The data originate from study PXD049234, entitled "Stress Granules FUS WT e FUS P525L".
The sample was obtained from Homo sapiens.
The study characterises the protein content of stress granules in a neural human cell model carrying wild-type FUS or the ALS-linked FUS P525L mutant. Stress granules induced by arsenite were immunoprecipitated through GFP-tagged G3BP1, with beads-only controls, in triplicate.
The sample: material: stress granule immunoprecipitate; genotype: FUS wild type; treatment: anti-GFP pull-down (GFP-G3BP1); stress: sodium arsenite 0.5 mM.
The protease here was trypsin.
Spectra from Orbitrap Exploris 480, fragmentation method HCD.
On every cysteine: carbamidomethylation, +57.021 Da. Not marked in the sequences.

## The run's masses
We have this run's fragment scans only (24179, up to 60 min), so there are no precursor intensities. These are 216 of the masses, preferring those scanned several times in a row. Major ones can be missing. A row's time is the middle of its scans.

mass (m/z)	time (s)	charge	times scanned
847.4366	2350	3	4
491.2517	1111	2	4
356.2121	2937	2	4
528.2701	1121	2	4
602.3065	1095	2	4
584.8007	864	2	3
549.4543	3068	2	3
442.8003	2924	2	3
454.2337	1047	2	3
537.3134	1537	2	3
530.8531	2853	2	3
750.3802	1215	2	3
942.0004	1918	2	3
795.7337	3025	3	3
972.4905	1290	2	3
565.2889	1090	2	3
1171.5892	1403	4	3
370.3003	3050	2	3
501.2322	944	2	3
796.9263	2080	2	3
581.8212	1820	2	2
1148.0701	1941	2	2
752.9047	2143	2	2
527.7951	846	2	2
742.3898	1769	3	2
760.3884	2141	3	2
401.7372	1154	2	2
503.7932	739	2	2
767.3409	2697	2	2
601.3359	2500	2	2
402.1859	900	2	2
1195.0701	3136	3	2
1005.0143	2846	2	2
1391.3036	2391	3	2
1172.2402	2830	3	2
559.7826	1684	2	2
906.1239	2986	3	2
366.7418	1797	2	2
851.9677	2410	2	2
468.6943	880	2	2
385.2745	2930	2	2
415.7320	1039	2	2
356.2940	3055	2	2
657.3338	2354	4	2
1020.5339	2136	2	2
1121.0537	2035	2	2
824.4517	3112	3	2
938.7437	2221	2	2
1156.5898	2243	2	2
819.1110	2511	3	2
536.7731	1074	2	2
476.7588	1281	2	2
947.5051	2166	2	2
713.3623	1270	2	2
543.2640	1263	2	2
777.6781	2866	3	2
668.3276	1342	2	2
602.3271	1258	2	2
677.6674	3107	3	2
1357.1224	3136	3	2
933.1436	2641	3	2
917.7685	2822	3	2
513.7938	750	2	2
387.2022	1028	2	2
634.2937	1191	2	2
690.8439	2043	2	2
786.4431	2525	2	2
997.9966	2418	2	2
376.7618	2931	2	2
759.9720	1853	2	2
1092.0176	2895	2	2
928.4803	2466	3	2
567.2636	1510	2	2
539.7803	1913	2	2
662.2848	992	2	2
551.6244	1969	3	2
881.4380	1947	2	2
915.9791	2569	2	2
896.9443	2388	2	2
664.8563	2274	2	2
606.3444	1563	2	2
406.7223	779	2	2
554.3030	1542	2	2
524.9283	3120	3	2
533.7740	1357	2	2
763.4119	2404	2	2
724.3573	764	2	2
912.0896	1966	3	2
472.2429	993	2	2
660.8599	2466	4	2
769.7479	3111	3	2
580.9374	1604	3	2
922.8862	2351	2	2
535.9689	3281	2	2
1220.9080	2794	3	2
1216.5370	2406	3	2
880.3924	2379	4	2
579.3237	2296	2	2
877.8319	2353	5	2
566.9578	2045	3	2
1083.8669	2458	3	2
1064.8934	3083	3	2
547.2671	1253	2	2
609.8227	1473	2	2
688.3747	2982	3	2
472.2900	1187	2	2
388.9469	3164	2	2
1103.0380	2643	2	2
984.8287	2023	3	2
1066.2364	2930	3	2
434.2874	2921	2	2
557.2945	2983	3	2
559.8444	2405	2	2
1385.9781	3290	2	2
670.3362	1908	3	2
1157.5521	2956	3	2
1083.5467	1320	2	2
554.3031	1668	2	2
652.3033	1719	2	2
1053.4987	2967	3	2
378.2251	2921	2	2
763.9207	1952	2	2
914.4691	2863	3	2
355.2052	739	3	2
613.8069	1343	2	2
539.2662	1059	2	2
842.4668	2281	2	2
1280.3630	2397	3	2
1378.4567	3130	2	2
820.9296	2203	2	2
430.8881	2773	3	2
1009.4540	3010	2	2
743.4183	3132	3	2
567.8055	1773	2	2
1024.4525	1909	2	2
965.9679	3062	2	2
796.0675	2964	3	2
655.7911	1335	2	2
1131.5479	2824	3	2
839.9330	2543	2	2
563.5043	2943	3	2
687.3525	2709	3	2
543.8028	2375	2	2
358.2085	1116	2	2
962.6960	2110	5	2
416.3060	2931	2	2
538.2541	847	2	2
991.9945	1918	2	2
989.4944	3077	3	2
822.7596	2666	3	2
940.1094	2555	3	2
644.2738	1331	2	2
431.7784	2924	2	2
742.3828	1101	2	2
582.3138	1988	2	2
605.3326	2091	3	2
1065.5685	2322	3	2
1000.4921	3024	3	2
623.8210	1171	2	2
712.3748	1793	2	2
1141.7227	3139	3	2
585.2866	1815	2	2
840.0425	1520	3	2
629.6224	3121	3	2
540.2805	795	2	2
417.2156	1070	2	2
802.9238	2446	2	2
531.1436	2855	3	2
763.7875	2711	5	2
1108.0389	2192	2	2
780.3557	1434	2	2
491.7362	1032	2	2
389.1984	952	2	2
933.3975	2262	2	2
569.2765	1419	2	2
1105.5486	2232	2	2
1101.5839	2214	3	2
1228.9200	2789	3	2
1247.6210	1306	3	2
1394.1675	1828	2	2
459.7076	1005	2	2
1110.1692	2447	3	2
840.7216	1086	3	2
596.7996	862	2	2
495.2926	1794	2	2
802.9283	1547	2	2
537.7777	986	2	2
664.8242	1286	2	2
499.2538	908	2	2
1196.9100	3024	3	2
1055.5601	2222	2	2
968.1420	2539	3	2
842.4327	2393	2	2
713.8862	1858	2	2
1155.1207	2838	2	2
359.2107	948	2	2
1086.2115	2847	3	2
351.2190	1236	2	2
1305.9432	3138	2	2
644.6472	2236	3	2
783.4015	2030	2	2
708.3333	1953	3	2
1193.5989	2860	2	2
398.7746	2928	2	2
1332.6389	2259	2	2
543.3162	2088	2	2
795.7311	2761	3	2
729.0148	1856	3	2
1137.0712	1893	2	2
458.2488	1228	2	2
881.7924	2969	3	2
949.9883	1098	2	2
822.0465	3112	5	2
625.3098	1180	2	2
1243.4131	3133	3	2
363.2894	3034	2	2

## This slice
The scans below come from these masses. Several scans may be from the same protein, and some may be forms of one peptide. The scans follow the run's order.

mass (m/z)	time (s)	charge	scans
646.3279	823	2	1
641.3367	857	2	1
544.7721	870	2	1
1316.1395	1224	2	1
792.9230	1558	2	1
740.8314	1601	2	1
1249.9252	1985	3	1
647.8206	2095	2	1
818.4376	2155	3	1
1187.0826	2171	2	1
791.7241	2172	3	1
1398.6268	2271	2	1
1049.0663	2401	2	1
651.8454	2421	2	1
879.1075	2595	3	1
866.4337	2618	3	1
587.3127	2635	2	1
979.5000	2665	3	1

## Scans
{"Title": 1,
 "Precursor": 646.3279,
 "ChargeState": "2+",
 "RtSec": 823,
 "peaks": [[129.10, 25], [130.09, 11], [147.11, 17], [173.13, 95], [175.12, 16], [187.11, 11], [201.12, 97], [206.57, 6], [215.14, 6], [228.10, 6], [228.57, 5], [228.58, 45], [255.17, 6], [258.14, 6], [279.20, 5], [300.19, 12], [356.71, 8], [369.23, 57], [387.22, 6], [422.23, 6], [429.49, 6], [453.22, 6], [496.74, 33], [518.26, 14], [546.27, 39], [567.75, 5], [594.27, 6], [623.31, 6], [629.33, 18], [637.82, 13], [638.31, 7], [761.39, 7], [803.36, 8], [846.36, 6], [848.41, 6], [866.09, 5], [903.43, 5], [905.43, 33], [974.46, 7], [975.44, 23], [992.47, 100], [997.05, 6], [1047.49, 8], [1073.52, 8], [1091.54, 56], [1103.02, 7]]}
Annotation: 147.11 is y1 +K, 518.26 is y4 +ENQ, 761.39 is y6 +DK, 848.41 is y7 +S, 905.43 is y8 +G, 453.22 is y8²⁺, 992.47 is y9 +S, 496.74 is y9²⁺, 1091.54 is y10 +V, 546.27 is y10²⁺, 201.12 is b2 +SL, 300.19 is b3 +V, 387.22 is b4 +S, 129.10 is y1-H2O, 130.09 is y1-NH3, 258.14 is y2-NH3, 629.33 is y5-NH3, 974.46 is y9-H2O, 975.44 is y9-NH3, 1073.52 is y10-H2O, 173.13 is a2, 637.82 is prec-NH3²⁺, 187.11 is int VS
Sequence: SLVSGSDKENQK
P(correct): 0.99

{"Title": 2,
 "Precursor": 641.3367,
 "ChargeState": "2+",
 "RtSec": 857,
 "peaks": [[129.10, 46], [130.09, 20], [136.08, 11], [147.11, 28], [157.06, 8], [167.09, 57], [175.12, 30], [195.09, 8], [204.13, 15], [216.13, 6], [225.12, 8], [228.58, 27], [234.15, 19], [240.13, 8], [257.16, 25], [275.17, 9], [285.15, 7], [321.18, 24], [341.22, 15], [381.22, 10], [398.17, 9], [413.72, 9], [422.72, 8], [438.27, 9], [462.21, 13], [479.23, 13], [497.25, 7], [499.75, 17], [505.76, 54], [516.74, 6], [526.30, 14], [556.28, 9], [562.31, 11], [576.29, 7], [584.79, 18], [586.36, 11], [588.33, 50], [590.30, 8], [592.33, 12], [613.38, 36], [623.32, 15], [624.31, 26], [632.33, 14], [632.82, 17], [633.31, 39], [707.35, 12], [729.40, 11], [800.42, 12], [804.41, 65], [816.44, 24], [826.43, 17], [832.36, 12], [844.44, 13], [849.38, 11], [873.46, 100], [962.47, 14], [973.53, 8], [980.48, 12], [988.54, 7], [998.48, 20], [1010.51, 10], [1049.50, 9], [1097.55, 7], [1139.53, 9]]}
Annotation: no ion series assigned
Sequence: not identified

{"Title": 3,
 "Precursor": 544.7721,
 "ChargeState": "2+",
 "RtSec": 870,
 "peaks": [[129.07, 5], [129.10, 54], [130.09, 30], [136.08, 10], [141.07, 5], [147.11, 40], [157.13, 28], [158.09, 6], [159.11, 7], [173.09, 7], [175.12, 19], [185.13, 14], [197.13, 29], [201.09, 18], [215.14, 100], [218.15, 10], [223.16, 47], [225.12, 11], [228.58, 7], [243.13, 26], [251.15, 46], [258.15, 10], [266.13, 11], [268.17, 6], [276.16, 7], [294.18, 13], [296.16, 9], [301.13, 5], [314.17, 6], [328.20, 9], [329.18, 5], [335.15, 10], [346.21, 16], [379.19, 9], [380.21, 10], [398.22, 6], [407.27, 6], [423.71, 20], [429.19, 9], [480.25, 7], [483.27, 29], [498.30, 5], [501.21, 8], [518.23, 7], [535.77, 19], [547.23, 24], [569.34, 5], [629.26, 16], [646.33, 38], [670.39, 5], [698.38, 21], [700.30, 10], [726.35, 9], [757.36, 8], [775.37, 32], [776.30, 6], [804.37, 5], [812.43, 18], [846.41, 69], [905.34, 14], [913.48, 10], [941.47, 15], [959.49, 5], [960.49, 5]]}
Annotation: 147.11 is y1 +K, 218.15 is y2 +A, 346.21 is y3 +Q, 483.27 is y4 +H, 646.33 is y5 +Y, 775.37 is y6 +E, 846.41 is y7 +A, 423.71 is y7²⁺, 959.49 is y8 +L, 480.25 is y8²⁺, 243.13 is b2 +EL, 314.17 is b3 +A, 129.10 is y1-H2O, 130.09 is y1-NH3, 328.20 is y3-H2O, 329.18 is y3-NH3, 757.36 is y6-H2O, 379.19 is y6-H2O²⁺, 225.12 is b2-H2O, 296.16 is b3-H2O, 215.14 is a2, 535.77 is prec-H2O²⁺, 157.13 is int LA-CO, 173.09 is int AE-CO, 185.13 is int LA, 201.09 is int AE, 266.13 is int HQ, 301.13 is int YH, 429.19 is int YHQ, 501.21 is int AEYH, 136.08 is imm(Y), 960.49 is y8 13C
Sequence: ELAEYHQAK
P(correct): 0.99
Another precursor seems to contribute: VRIEAENEK [z=2] - 276.16 is y2, 498.30 is b4, 569.34 is b5, 698.38 is b6, 812.43 is b7, 941.47 is b8

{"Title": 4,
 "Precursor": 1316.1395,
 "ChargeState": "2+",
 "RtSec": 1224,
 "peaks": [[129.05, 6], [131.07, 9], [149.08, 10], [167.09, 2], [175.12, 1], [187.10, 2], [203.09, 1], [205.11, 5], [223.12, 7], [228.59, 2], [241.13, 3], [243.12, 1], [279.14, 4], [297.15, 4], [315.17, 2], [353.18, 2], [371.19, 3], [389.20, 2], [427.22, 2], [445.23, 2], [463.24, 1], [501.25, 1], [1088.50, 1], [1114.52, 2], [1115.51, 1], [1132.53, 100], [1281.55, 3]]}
Annotation: no ion series assigned
Sequence: not identified

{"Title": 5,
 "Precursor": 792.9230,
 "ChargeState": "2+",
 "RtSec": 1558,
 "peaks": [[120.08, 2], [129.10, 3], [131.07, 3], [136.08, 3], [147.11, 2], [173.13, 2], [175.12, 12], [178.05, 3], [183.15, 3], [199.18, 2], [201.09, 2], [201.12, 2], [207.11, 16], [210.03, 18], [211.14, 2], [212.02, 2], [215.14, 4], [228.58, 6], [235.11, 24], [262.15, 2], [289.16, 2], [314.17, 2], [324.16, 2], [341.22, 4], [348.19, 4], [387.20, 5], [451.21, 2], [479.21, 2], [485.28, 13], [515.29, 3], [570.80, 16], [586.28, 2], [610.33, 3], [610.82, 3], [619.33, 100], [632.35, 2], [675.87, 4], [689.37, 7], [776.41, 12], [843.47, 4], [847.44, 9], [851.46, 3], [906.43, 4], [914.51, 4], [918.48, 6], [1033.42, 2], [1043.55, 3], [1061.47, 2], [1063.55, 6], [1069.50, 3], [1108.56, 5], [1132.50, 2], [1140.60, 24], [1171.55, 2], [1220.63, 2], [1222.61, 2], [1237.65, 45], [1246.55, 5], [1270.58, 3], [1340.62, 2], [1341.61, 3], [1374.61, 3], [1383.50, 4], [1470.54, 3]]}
Annotation: 175.12 is y1 +R, 387.20 is y3 +PD, 515.29 is y4 +K, 843.47 is y7 +SQL, 914.51 is y8 +A, 1043.55 is y9 +E, 1140.60 is y10 +P, 570.80 is y10²⁺, 1237.65 is y11 +P, 619.33 is y11²⁺, 675.87 is y12²⁺ +L, 235.11 is b2 +SF, 348.19 is b3 +L, 1220.63 is y11-NH3, 610.33 is y11-H2O²⁺, 610.82 is y11-NH3²⁺, 207.11 is a2, 183.15 is int LP-CO, 201.09 is int EA, 211.14 is int LP, 324.16 is int PPE, 120.08 is imm(F)
Sequence: SFLPPEASQLKPDR
P(correct): 0.99

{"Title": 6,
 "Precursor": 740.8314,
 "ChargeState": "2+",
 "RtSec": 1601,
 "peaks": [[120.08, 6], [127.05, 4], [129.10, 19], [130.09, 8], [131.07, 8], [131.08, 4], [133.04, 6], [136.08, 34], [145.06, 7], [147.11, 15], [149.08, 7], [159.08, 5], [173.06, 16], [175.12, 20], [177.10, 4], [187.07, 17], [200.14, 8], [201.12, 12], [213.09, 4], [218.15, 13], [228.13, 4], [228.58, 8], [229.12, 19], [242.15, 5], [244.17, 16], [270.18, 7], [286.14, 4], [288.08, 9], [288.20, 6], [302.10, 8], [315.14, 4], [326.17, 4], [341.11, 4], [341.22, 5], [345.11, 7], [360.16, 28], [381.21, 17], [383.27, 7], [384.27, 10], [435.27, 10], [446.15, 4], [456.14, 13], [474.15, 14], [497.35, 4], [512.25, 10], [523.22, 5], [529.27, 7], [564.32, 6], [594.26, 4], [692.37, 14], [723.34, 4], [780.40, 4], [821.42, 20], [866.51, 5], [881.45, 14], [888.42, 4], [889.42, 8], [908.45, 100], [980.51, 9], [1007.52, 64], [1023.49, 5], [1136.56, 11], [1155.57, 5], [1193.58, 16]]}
Annotation: 175.12 is y1 +R, 288.20 is y2 +L, 435.27 is y3 +F, 564.32 is y4 +E, 692.37 is y5 +Q, 821.42 is y6 +E, 908.45 is y7 +S, 1007.52 is y8 +V, 1136.56 is y9 +E, 1193.58 is y10 +G, 173.06 is b2 +DG, 288.08 is b3 +D, 345.11 is b4 +G, 474.15 is b5 +E, 456.14 is b5-H2O, 145.06 is a2, 446.15 is a5, 159.08 is int GE-CO, 187.07 is int GE, 201.12 is int EV-CO, 229.12 is int EV, 286.14 is int GEV, 302.10 is int DGE, 120.08 is imm(F)
Sequence: DGDGEVSEQEFLR
P(correct): 0.99

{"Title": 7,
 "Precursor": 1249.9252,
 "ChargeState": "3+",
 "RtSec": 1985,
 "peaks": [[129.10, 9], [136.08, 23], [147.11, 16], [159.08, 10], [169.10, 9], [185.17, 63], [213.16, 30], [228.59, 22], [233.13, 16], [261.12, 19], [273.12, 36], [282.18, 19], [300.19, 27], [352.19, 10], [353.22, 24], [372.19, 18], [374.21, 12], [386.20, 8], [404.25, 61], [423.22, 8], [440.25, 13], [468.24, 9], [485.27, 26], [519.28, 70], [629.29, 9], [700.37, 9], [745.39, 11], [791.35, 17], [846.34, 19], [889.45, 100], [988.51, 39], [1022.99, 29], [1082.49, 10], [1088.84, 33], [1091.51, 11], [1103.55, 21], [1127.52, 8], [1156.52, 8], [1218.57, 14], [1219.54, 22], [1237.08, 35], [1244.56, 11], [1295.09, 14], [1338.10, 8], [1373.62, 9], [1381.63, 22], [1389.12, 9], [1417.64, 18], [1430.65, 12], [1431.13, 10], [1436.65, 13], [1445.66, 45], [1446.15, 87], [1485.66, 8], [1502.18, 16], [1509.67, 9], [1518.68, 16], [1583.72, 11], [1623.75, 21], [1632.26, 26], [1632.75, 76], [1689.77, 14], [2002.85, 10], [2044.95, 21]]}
Annotation: 147.11 is y1 +K, 404.25 is y4 +GSL, 519.28 is y5 +N[+0.9840], 889.45 is y8 +PCI, 988.51 is y9 +V, 1103.55 is y10 +D, 1218.57 is y11 +D, 1381.63 is y12 +Y, 1518.68 is y13 +H, 1091.51 is y20²⁺, 1237.08 is y23²⁺ +GYA, 213.16 is b2 +VI, 300.19 is b3 +S, 485.27 is b5 +AN, 745.39 is b7 +PY, 1022.99 is b21²⁺, 129.10 is y1-H2O, 1436.65 is y28-NH3²⁺, 282.18 is b3-H2O, 353.22 is b4-H2O, 468.24 is b5-NH3, 185.17 is a2, 159.08 is int SA, 233.13 is int PY-CO, 261.12 is int PY, 273.12 is int SAN, 374.21 is int PYL, 386.20 is int ISAN, 136.08 is imm(Y)
Sequence: VISANPYLGGTSNGYAHPSGTALHYDDVPCIN[+0.9840]GSLK at M+1
P(correct): 0.90

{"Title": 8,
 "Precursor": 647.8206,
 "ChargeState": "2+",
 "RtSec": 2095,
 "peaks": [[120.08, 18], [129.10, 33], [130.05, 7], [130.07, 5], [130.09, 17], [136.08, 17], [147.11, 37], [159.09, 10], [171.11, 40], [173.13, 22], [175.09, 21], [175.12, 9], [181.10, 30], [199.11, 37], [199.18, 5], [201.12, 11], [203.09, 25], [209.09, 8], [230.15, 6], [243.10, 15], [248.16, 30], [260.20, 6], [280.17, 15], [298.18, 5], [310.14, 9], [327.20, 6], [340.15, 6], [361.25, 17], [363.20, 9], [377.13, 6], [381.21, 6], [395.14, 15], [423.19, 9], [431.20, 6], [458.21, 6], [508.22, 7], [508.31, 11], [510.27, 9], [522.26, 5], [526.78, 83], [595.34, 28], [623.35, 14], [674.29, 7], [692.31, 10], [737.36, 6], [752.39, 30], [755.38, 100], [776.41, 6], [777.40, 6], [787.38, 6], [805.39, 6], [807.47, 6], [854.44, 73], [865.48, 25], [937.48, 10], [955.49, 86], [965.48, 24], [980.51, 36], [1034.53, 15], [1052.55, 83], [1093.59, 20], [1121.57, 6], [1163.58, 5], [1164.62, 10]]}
Annotation: 147.11 is y1 +K, 248.16 is y2 +T, 361.25 is y3 +L, 508.31 is y4 +F, 595.34 is y5 +S, 298.18 is y5²⁺, 755.38 is y6 +C, 854.44 is y7 +V, 955.49 is y8 +T, 1052.55 is y9 +P, 526.78 is y9²⁺, 243.10 is b2 +[+42.0106]-AE, 340.15 is b3 +P, 129.10 is y1-H2O, 130.09 is y1-NH3, 230.15 is y2-H2O, 737.36 is y6-H2O, 937.48 is y8-H2O, 1034.53 is y9-H2O, 1163.58 is y10-H2O, 423.19 is b4-H2O, 522.26 is b5-H2O, 171.11 is int PT-CO, 173.13 is int TV-CO, 181.10 is int PT-H2O, 199.11 is int PT, 201.12 is int TV, 377.13 is int CSF-H2O, 395.14 is int CSF, 458.21 is int PTVC, 508.22 is int CSFL, 692.31 is int PTVCSF, 120.08 is imm(F)
Sequence: [+42.0106]-AEPTVCSFLTK
P(correct): 0.99
Another precursor seems to contribute: MALDIEIATYR [z=2] - 175.12 is y1, 203.09 is b2, 431.20 is b4, 510.27 is y4, 623.35 is y5, 752.39 is y6, 865.48 is y7, 980.51 is y8, 1093.59 is y9, 1164.62 is y10

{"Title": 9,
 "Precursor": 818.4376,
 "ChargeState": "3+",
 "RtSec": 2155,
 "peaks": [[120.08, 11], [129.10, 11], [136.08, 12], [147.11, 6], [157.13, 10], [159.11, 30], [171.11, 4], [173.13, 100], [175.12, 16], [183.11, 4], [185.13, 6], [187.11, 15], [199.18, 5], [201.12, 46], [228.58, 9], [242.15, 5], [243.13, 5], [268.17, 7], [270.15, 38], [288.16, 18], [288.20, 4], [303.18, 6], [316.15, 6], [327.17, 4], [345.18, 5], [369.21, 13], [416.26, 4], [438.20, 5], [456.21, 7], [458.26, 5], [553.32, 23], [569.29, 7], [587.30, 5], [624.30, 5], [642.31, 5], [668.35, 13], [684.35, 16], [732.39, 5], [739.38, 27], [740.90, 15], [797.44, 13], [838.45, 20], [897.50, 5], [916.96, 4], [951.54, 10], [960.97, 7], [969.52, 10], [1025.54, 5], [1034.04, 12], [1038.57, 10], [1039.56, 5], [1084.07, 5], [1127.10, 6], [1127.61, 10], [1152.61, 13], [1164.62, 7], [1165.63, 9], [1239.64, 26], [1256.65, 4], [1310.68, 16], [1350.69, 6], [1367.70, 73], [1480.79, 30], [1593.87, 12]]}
Annotation: 175.12 is y1 +R, 303.18 is y2 +Q, 416.26 is y3 +L, 553.32 is y4 +H, 668.35 is y5 +D, 739.38 is y6 +A, 838.45 is y7 +V, 951.54 is y8 +L, 1038.57 is y9 +S, 1152.61 is y10 +N, 1239.64 is y11 +S, 1310.68 is y12 +A, 1367.70 is y13 +G, 684.35 is y13²⁺, 1480.79 is y14 +I, 740.90 is y14²⁺, 1593.87 is y15 +L, 797.44 is y15²⁺, 897.50 is y17²⁺ +SL, 969.52 is y19²⁺ +GS, 1034.04 is y20²⁺ +E, 1127.10 is y22²⁺ +SV, 201.12 is b2 +SI, 288.16 is b3 +S, 732.39 is y14-NH3²⁺, 1025.54 is y20-NH3²⁺, 183.11 is b2-H2O, 270.15 is b3-H2O, 369.21 is b4-H2O, 642.31 is b7-H2O, 173.13 is a2, 159.11 is int SV-CO, 171.11 is int IG, 187.11 is int SV, 242.15 is int LQ, 316.15 is int SVE, 345.18 is int GSSL, 1127.61 is y22²⁺ 13C
Sequence: SISVEGSSLLIGASNSLVADHLQR
P(correct): 0.99

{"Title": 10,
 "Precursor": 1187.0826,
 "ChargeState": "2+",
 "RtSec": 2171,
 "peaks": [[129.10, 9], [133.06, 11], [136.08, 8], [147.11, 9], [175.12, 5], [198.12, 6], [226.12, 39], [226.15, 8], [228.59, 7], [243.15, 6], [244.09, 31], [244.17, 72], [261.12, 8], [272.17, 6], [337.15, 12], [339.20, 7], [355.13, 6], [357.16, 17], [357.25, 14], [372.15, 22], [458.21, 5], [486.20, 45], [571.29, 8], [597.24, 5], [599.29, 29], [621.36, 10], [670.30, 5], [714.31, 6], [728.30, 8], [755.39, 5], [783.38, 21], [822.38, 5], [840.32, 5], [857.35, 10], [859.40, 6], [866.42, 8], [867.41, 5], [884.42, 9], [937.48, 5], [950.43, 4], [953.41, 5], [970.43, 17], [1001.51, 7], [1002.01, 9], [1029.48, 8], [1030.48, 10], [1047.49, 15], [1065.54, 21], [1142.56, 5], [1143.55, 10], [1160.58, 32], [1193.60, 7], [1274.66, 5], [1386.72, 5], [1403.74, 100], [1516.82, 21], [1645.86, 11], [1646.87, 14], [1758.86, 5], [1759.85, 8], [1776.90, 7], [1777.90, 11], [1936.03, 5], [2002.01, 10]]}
Annotation: 147.11 is y1 +K, 244.17 is y2 +P, 357.25 is y3 +I, 621.36 is y5 +TY, 1065.54 is y9, 1193.60 is y10 +Q, 1403.74 is y12 +PL, 1516.82 is y13 +L, 1645.86 is y14 +E, 1776.90 is y15 +M, 2002.01 is y17 +PQ, 1001.51 is y17²⁺, 244.09 is b2 +DQ, 372.15 is b3 +Q, 728.30 is b6 +PQM, 857.35 is b7 +E, 970.43 is b8 +L, 129.10 is y1-H2O, 226.15 is y2-H2O, 1386.72 is y12-NH3, 355.13 is b3-NH3, 840.32 is b7-NH3, 953.41 is b8-NH3, 198.12 is int QP-CO, 226.12 is int QP, 339.20 is int PLQ, 357.16 is int PQM, 486.20 is int PQME, 599.29 is int PQMEL, 670.30 is int PLQGCN, 136.08 is imm(Y), 1002.01 is y17²⁺ 13C, 1646.87 is y14 13C, 1777.90 is y15 13C
Sequence: DQQPQMELPLQGCNITYIPK
P(correct): 0.99

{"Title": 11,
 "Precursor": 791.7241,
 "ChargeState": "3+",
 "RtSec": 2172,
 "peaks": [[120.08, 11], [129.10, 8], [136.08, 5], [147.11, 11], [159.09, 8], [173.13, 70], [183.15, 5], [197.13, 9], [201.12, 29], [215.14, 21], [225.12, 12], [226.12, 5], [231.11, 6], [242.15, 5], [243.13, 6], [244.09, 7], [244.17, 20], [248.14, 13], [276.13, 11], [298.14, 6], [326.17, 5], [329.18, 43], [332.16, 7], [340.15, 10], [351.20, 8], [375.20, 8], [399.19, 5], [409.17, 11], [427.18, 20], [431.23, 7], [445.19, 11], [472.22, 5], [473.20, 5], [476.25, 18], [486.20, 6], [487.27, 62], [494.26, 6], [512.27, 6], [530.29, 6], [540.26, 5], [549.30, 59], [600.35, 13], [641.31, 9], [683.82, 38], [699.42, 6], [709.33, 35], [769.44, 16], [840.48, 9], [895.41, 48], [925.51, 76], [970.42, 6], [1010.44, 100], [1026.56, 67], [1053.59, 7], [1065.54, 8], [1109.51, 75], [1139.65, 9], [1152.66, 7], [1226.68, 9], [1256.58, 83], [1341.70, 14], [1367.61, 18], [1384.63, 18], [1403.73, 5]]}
The same neutral mass as scan 10, in a different charge state and at about the same time. The peaks in common include scan 10's b2, b8, y1, y2, y9 and y12.
Annotation: 147.11 is y1 +K, 244.17 is y2 +P, 1065.54 is y9, 1403.73 is y12 +PLQ, 244.09 is b2 +DQ, 970.42 is b8, 129.10 is y1-H2O, 136.08 is imm(Y)
Sequence: DQQPQMELPLQGCNITYIPK
P(correct): 0.90
Another precursor seems to contribute: ELDSITPEVLPGWK [z=2] - 243.13 is b2, 445.19 is b4, 487.27 is y4, 600.35 is y5, 699.42 is y6, 925.51 is y8, 1026.56 is y9, 1139.65 is y10, 1226.68 is y11, 1341.70 is y12

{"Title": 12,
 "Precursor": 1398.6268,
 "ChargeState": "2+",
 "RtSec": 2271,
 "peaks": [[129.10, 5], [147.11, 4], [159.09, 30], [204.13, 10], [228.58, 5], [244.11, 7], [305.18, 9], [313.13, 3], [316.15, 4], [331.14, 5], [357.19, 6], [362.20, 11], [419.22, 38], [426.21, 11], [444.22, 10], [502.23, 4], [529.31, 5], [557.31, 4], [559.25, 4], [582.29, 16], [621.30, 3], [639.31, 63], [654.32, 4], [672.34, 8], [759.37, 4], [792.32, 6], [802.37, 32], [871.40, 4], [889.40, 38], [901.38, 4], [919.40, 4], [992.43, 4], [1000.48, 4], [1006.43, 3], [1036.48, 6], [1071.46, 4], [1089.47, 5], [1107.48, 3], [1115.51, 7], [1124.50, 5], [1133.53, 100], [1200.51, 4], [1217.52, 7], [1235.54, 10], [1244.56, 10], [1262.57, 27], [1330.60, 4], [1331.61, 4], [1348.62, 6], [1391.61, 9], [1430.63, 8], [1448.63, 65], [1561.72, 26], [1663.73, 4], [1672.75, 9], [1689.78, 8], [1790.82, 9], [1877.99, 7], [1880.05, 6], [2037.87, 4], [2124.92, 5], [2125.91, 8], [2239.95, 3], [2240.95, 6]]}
Annotation: 147.11 is y1 +K, 204.13 is y2 +G, 305.18 is y3 +T, 362.20 is y4 +G, 419.22 is y5 +G, 582.29 is y6 +Y, 639.31 is y7 +G, 802.37 is y8 +Y, 889.40 is y9 +S, 1036.48 is y10 +F, 1133.53 is y11 +P, 1262.57 is y12 +E, 1391.61 is y13 +E, 1448.63 is y14 +G, 1561.72 is y15 +L, 1689.78 is y16 +Q, 1790.82 is y17 +T, 2037.87 is y19 +CS, 2124.92 is y20 +S, 2239.95 is y21 +D, 357.19 is b3 +IGW, 444.22 is b4 +S, 557.31 is b5 +L, 672.34 is b6 +D, 759.37 is b7 +S, 919.40 is b8 +C, 1006.43 is b9 +S, 1107.48 is b10 +T, 1235.54 is b11 +Q, 1348.62 is b12 +L, 1663.73 is b15 +GEE, 129.10 is y1-H2O, 621.30 is y7-H2O, 871.40 is y9-H2O, 1115.51 is y11-H2O, 1244.56 is y12-H2O, 1430.63 is y14-H2O, 1672.75 is y16-NH3, 426.21 is b4-H2O, 654.32 is b6-H2O, 901.38 is b8-H2O, 1089.47 is b10-H2O, 1217.52 is b11-H2O, 1330.60 is b12-H2O, 529.31 is a5, 244.11 is int GW, 313.13 is int GWS-H2O, 316.15 is int SLD, 331.14 is int GWS, 502.23 is int WSLD, 159.09 is imm(W), 1331.61 is b12-H2O 13C, 2125.91 is y20 13C, 2240.95 is y21 13C
Sequence: IGWSLDSCSTQLGEEPFSYGYGGTGK
P(correct): 0.99

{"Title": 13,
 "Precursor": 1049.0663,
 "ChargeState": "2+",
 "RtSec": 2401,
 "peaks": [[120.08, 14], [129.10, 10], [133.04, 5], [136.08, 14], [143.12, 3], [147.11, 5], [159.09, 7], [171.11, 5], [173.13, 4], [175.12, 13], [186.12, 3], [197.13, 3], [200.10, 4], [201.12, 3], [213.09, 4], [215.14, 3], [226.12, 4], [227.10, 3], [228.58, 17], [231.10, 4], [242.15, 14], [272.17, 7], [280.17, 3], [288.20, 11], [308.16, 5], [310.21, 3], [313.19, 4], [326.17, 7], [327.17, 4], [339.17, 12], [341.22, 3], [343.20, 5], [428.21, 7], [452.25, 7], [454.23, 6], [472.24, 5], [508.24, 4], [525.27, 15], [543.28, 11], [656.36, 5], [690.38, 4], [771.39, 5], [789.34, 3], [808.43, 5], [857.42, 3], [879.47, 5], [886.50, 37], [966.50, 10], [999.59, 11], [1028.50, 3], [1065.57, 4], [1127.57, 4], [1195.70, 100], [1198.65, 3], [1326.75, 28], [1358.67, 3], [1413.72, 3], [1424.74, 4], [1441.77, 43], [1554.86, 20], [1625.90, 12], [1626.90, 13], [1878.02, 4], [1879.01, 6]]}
Annotation: 175.12 is y1 +R, 288.20 is y2 +I, 690.38 is y6, 886.50 is y8 +PV, 999.59 is y9 +L, 1195.70 is y11 +PV, 1326.75 is y12 +M, 1441.77 is y13 +D, 1554.86 is y14 +L, 1625.90 is y15 +A, 231.10 is b2 +ET, 472.24 is b4 +LQ, 543.28 is b5 +A, 656.36 is b6 +L, 771.39 is b7 +D, 1424.74 is y13-NH3, 213.09 is b2-H2O, 326.17 is b3-H2O, 454.23 is b4-H2O, 525.27 is b5-H2O, 173.13 is int VT-CO, 197.13 is int PV, 200.10 is int QA, 201.12 is int VT, 215.14 is int TL, 242.15 is int LQ, 310.21 is int PVL, 313.19 is int LQA, 343.20 is int TLQ, 428.21 is int QALD, 1626.90 is y15 13C
Sequence: ETLQALDMPVLPVTATEIR
P(correct): 0.99

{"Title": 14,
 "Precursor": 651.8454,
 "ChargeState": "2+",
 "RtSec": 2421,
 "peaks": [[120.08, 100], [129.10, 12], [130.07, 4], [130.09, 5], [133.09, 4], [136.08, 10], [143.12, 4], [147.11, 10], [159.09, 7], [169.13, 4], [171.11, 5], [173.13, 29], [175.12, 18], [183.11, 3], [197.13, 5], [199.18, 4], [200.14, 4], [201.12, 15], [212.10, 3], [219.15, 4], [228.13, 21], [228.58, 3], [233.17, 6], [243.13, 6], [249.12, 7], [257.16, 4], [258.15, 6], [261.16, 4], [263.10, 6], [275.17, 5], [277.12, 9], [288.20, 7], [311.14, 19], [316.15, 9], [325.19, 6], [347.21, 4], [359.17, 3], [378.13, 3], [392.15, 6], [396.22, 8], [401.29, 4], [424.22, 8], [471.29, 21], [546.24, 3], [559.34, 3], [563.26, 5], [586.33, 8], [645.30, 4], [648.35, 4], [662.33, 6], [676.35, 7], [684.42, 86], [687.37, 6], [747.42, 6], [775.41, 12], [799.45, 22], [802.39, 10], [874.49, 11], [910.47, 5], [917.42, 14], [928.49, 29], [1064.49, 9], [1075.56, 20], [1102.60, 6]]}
Annotation: 175.12 is y1 +R, 288.20 is y2 +L, 401.29 is y3 +L, 684.42 is y5 +PW, 799.45 is y6 +D, 928.49 is y7 +E, 1075.56 is y8 +F, 228.13 is b3 +GGL, 910.47 is y7-H2O, 200.14 is a3, 143.12 is int GL-CO, 171.11 is int GL, 233.17 is int LF-CO, 249.12 is int FE-CO, 261.16 is int LF, 277.12 is int FE, 392.15 is int FED, 120.08 is imm(F), 159.09 is imm(W)
Sequence: GGLFEDPWLLR
P(correct): 0.99

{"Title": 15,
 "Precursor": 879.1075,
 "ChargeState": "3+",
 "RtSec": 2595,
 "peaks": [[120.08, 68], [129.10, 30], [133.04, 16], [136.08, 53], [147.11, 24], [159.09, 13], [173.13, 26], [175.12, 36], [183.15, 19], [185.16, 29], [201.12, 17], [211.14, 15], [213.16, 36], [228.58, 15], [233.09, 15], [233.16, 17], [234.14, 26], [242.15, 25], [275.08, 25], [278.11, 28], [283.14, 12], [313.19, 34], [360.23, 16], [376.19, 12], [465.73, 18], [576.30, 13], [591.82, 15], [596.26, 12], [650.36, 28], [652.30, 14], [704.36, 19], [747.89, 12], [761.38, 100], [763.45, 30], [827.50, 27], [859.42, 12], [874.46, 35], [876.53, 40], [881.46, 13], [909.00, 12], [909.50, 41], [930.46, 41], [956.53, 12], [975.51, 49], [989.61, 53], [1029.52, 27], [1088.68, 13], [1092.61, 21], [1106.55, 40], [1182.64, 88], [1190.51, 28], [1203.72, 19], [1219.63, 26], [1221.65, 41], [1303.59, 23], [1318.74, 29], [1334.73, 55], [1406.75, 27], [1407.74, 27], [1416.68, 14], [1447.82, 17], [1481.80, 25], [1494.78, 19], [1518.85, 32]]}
Annotation: 147.11 is y1 +K, 234.14 is y2 +S, 576.30 is y5 +QDV, 704.36 is y6 +Q, 761.38 is y7 +G, 874.46 is y8 +L, 975.51 is y9 +T, 1106.55 is y10 +M, 1219.63 is y11 +L, 275.08 is b3 +GGC, 1190.51 is b12, 1303.59 is b13 +L, 1416.68 is b14 +L, 129.10 is y1-H2O, 133.04 is imm(C(cam))
Sequence: GGCVDSTNQSLALLLMTLGQQDVSK
P(correct): 0.99

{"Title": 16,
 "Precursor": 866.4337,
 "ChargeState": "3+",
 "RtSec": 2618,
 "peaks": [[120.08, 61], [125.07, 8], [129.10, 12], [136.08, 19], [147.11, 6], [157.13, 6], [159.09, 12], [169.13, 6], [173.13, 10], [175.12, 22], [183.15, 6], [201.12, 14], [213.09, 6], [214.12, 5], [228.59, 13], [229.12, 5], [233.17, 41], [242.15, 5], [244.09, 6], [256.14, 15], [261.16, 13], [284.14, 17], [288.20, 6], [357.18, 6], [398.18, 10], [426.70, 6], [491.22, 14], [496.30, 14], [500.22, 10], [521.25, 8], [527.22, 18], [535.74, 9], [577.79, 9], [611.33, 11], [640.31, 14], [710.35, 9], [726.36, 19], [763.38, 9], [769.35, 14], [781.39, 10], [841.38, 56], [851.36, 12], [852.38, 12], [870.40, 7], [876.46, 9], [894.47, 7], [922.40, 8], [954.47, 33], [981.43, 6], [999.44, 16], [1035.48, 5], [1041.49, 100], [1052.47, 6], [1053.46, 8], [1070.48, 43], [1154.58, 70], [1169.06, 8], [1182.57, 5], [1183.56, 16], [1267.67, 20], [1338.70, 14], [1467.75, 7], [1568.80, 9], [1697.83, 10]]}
Annotation: 175.12 is y1 +R, 288.20 is y2 +L, 496.30 is y4 +AH, 611.33 is y5 +D, 726.36 is y6 +D, 841.38 is y7 +D, 954.47 is y8 +I, 1041.49 is y9 +S, 521.25 is y9²⁺, 1154.58 is y10 +L, 577.79 is y10²⁺, 1267.67 is y11 +I, 1338.70 is y12 +A, 1467.75 is y13 +E, 1568.80 is y14 +T, 1697.83 is y15 +E, 1169.06 is y20²⁺, 261.16 is b2 +FL, 233.17 is a2, 173.13 is int LS-CO, 201.12 is int LS, 229.12 is int ID, 244.09 is int NE, 256.14 is int PW-CO, 284.14 is int PW, 357.18 is int NEI, 398.18 is int PWN, 527.22 is int PWNE, 640.31 is int PWNEI, 769.35 is int PWNEIE, 120.08 is imm(F), 159.09 is imm(W)
Sequence: FLPWNEIETEAILSIDDDAHLR
P(correct): 0.99

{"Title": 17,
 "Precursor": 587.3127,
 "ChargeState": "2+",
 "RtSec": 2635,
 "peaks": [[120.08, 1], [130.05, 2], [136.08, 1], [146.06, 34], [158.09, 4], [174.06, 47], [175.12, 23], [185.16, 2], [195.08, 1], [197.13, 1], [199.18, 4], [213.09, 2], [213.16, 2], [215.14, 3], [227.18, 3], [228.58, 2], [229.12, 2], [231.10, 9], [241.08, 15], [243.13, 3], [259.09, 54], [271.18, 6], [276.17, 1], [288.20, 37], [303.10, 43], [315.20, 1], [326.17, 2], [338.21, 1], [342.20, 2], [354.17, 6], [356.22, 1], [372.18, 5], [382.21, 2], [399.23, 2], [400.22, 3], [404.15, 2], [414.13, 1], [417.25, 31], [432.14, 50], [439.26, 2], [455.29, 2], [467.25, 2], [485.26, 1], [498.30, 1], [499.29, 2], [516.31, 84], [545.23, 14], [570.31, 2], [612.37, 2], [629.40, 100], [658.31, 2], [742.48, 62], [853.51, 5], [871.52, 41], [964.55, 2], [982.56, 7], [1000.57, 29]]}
Annotation: 175.12 is y1 +R, 288.20 is y2 +L, 417.25 is y3 +E, 516.31 is y4 +V, 629.40 is y5 +I, 315.20 is y5²⁺, 742.48 is y6 +L, 871.52 is y7 +E, 1000.57 is y8 +E, 174.06 is b1 +[+42.0106]-M, 303.10 is b2 +E, 432.14 is b3 +E, 545.23 is b4 +L, 658.31 is b5 +I, 158.09 is y1-NH3, 271.18 is y2-NH3, 399.23 is y3-H2O, 400.22 is y3-NH3, 498.30 is y4-H2O, 499.29 is y4-NH3, 612.37 is y5-NH3, 853.51 is y7-H2O, 982.56 is y8-H2O, 414.13 is b3-H2O, 146.06 is a1, 404.15 is a3, 185.16 is int IV-CO, 199.18 is int LI-CO, 213.16 is int IV, 215.14 is int EL-CO, 227.18 is int LI, 229.12 is int VE, 231.10 is int EE-CO, 241.08 is int EE-H2O, 243.13 is int EL, 259.09 is int EE, 338.21 is int ELI-H2O, 342.20 is int IVE, 354.17 is int EEL-H2O, 356.22 is int ELI, 372.18 is int EEL, 455.29 is int ELIV, 485.26 is int EELI
Sequence: [+42.0106]-MEELIVELR
P(correct): 0.99

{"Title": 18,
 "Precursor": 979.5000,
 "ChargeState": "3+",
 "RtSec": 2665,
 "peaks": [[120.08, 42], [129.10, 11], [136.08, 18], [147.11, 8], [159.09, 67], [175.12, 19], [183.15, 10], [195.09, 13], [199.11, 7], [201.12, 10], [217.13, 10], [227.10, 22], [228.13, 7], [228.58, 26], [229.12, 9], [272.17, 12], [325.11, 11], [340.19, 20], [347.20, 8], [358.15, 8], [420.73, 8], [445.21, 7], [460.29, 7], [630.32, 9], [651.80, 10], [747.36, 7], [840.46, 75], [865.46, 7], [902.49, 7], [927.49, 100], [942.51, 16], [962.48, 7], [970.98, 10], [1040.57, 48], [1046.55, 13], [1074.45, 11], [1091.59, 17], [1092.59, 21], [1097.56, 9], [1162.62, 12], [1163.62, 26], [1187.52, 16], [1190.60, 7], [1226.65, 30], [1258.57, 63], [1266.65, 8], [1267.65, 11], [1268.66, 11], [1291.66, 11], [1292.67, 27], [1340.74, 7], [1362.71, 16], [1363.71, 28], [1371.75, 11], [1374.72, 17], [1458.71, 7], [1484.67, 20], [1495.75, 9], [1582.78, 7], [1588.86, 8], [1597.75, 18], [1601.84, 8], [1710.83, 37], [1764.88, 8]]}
Annotation: 175.12 is y1 +R, 272.17 is y2 +P, 630.32 is y6, 840.46 is y8 +PL, 420.73 is y8²⁺, 927.49 is y9 +S, 1040.57 is y10 +L, 1226.65 is y11 +W, 1074.45 is b10, 1258.57 is b12 +LA, 1484.67 is b14 +PE, 1597.75 is b15 +L, 1710.83 is b16 +L, 1291.66 is y23-H2O²⁺, 199.11 is int PE-CO, 201.12 is int LS, 227.10 is int PE, 340.19 is int PEL, 159.09 is imm(W)
Sequence: [-17.0265]-QAPGNEDELHLAPELLWLSPLTEGAPR
P(correct): 0.99
Another precursor seems to contribute: LDFSMAEALNQEFLATR [z=2] - 229.12 is b2, 347.20 is y3, 460.29 is y4, 1091.59 is y9, 1162.62 is y10

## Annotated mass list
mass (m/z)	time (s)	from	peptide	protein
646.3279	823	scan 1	SLVSGSDKENQK	OFD1
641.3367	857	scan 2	no label	-
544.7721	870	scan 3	ELAEYHQAK	OFD1
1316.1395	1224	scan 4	no label	-
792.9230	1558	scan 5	SFLPPEASQLKPDR	HNRNPUL1
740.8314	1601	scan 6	DGDGEVSEQEFLR	CETN2
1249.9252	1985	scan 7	VISANPYLGGTSNGYAHPSGTALHYDDVPCIN[+0.9840]GSLK at M+1	AFAP1
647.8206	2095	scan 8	[+42.0106]-AEPTVCSFLTK	ZC3HAV1L
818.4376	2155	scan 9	SISVEGSSLLIGASNSLVADHLQR	OFD1
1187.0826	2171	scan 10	DQQPQMELPLQGCNITYIPK	AFAP1
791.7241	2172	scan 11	DQQPQMELPLQGCNITYIPK	AFAP1
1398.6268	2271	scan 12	IGWSLDSCSTQLGEEPFSYGYGGTGK	HNRNPUL1
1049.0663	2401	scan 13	ETLQALDMPVLPVTATEIR	TWNK
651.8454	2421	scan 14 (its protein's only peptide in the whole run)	GGLFEDPWLLR	KIF26A (rests on one peptide)
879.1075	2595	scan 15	GGCVDSTNQSLALLLMTLGQQDVSK	RCL1
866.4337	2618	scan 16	FLPWNEIETEAILSIDDDAHLR	EXTL3
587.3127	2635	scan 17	[+42.0106]-MEELIVELR	AFAP1
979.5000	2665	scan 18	[-17.0265]-QAPGNEDELHLAPELLWLSPLTEGAPR	KIF7

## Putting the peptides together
- Scans 1, 3 and 9: 3 peptides of Centriole and centriolar satellite protein OFD1 (OFD1, O75665). These scans cover residues 61-84, 126-137 and 146-154 of its 1012 residues.
- Scans 5 and 12: 2 peptides of Heterogeneous nuclear ribonucleoprotein U-like protein 1 (HNRNPUL1, Q9BUJ2). These scans cover residues 152-165 and 284-309 of its 856 residues.
- Scans 7, 10, 11 and 17: 3 peptides of Actin filament-associated protein 1 (AFAP1, Q8N556). These scans cover residues 1-9, 189-208 and 477-512 of its 730 residues.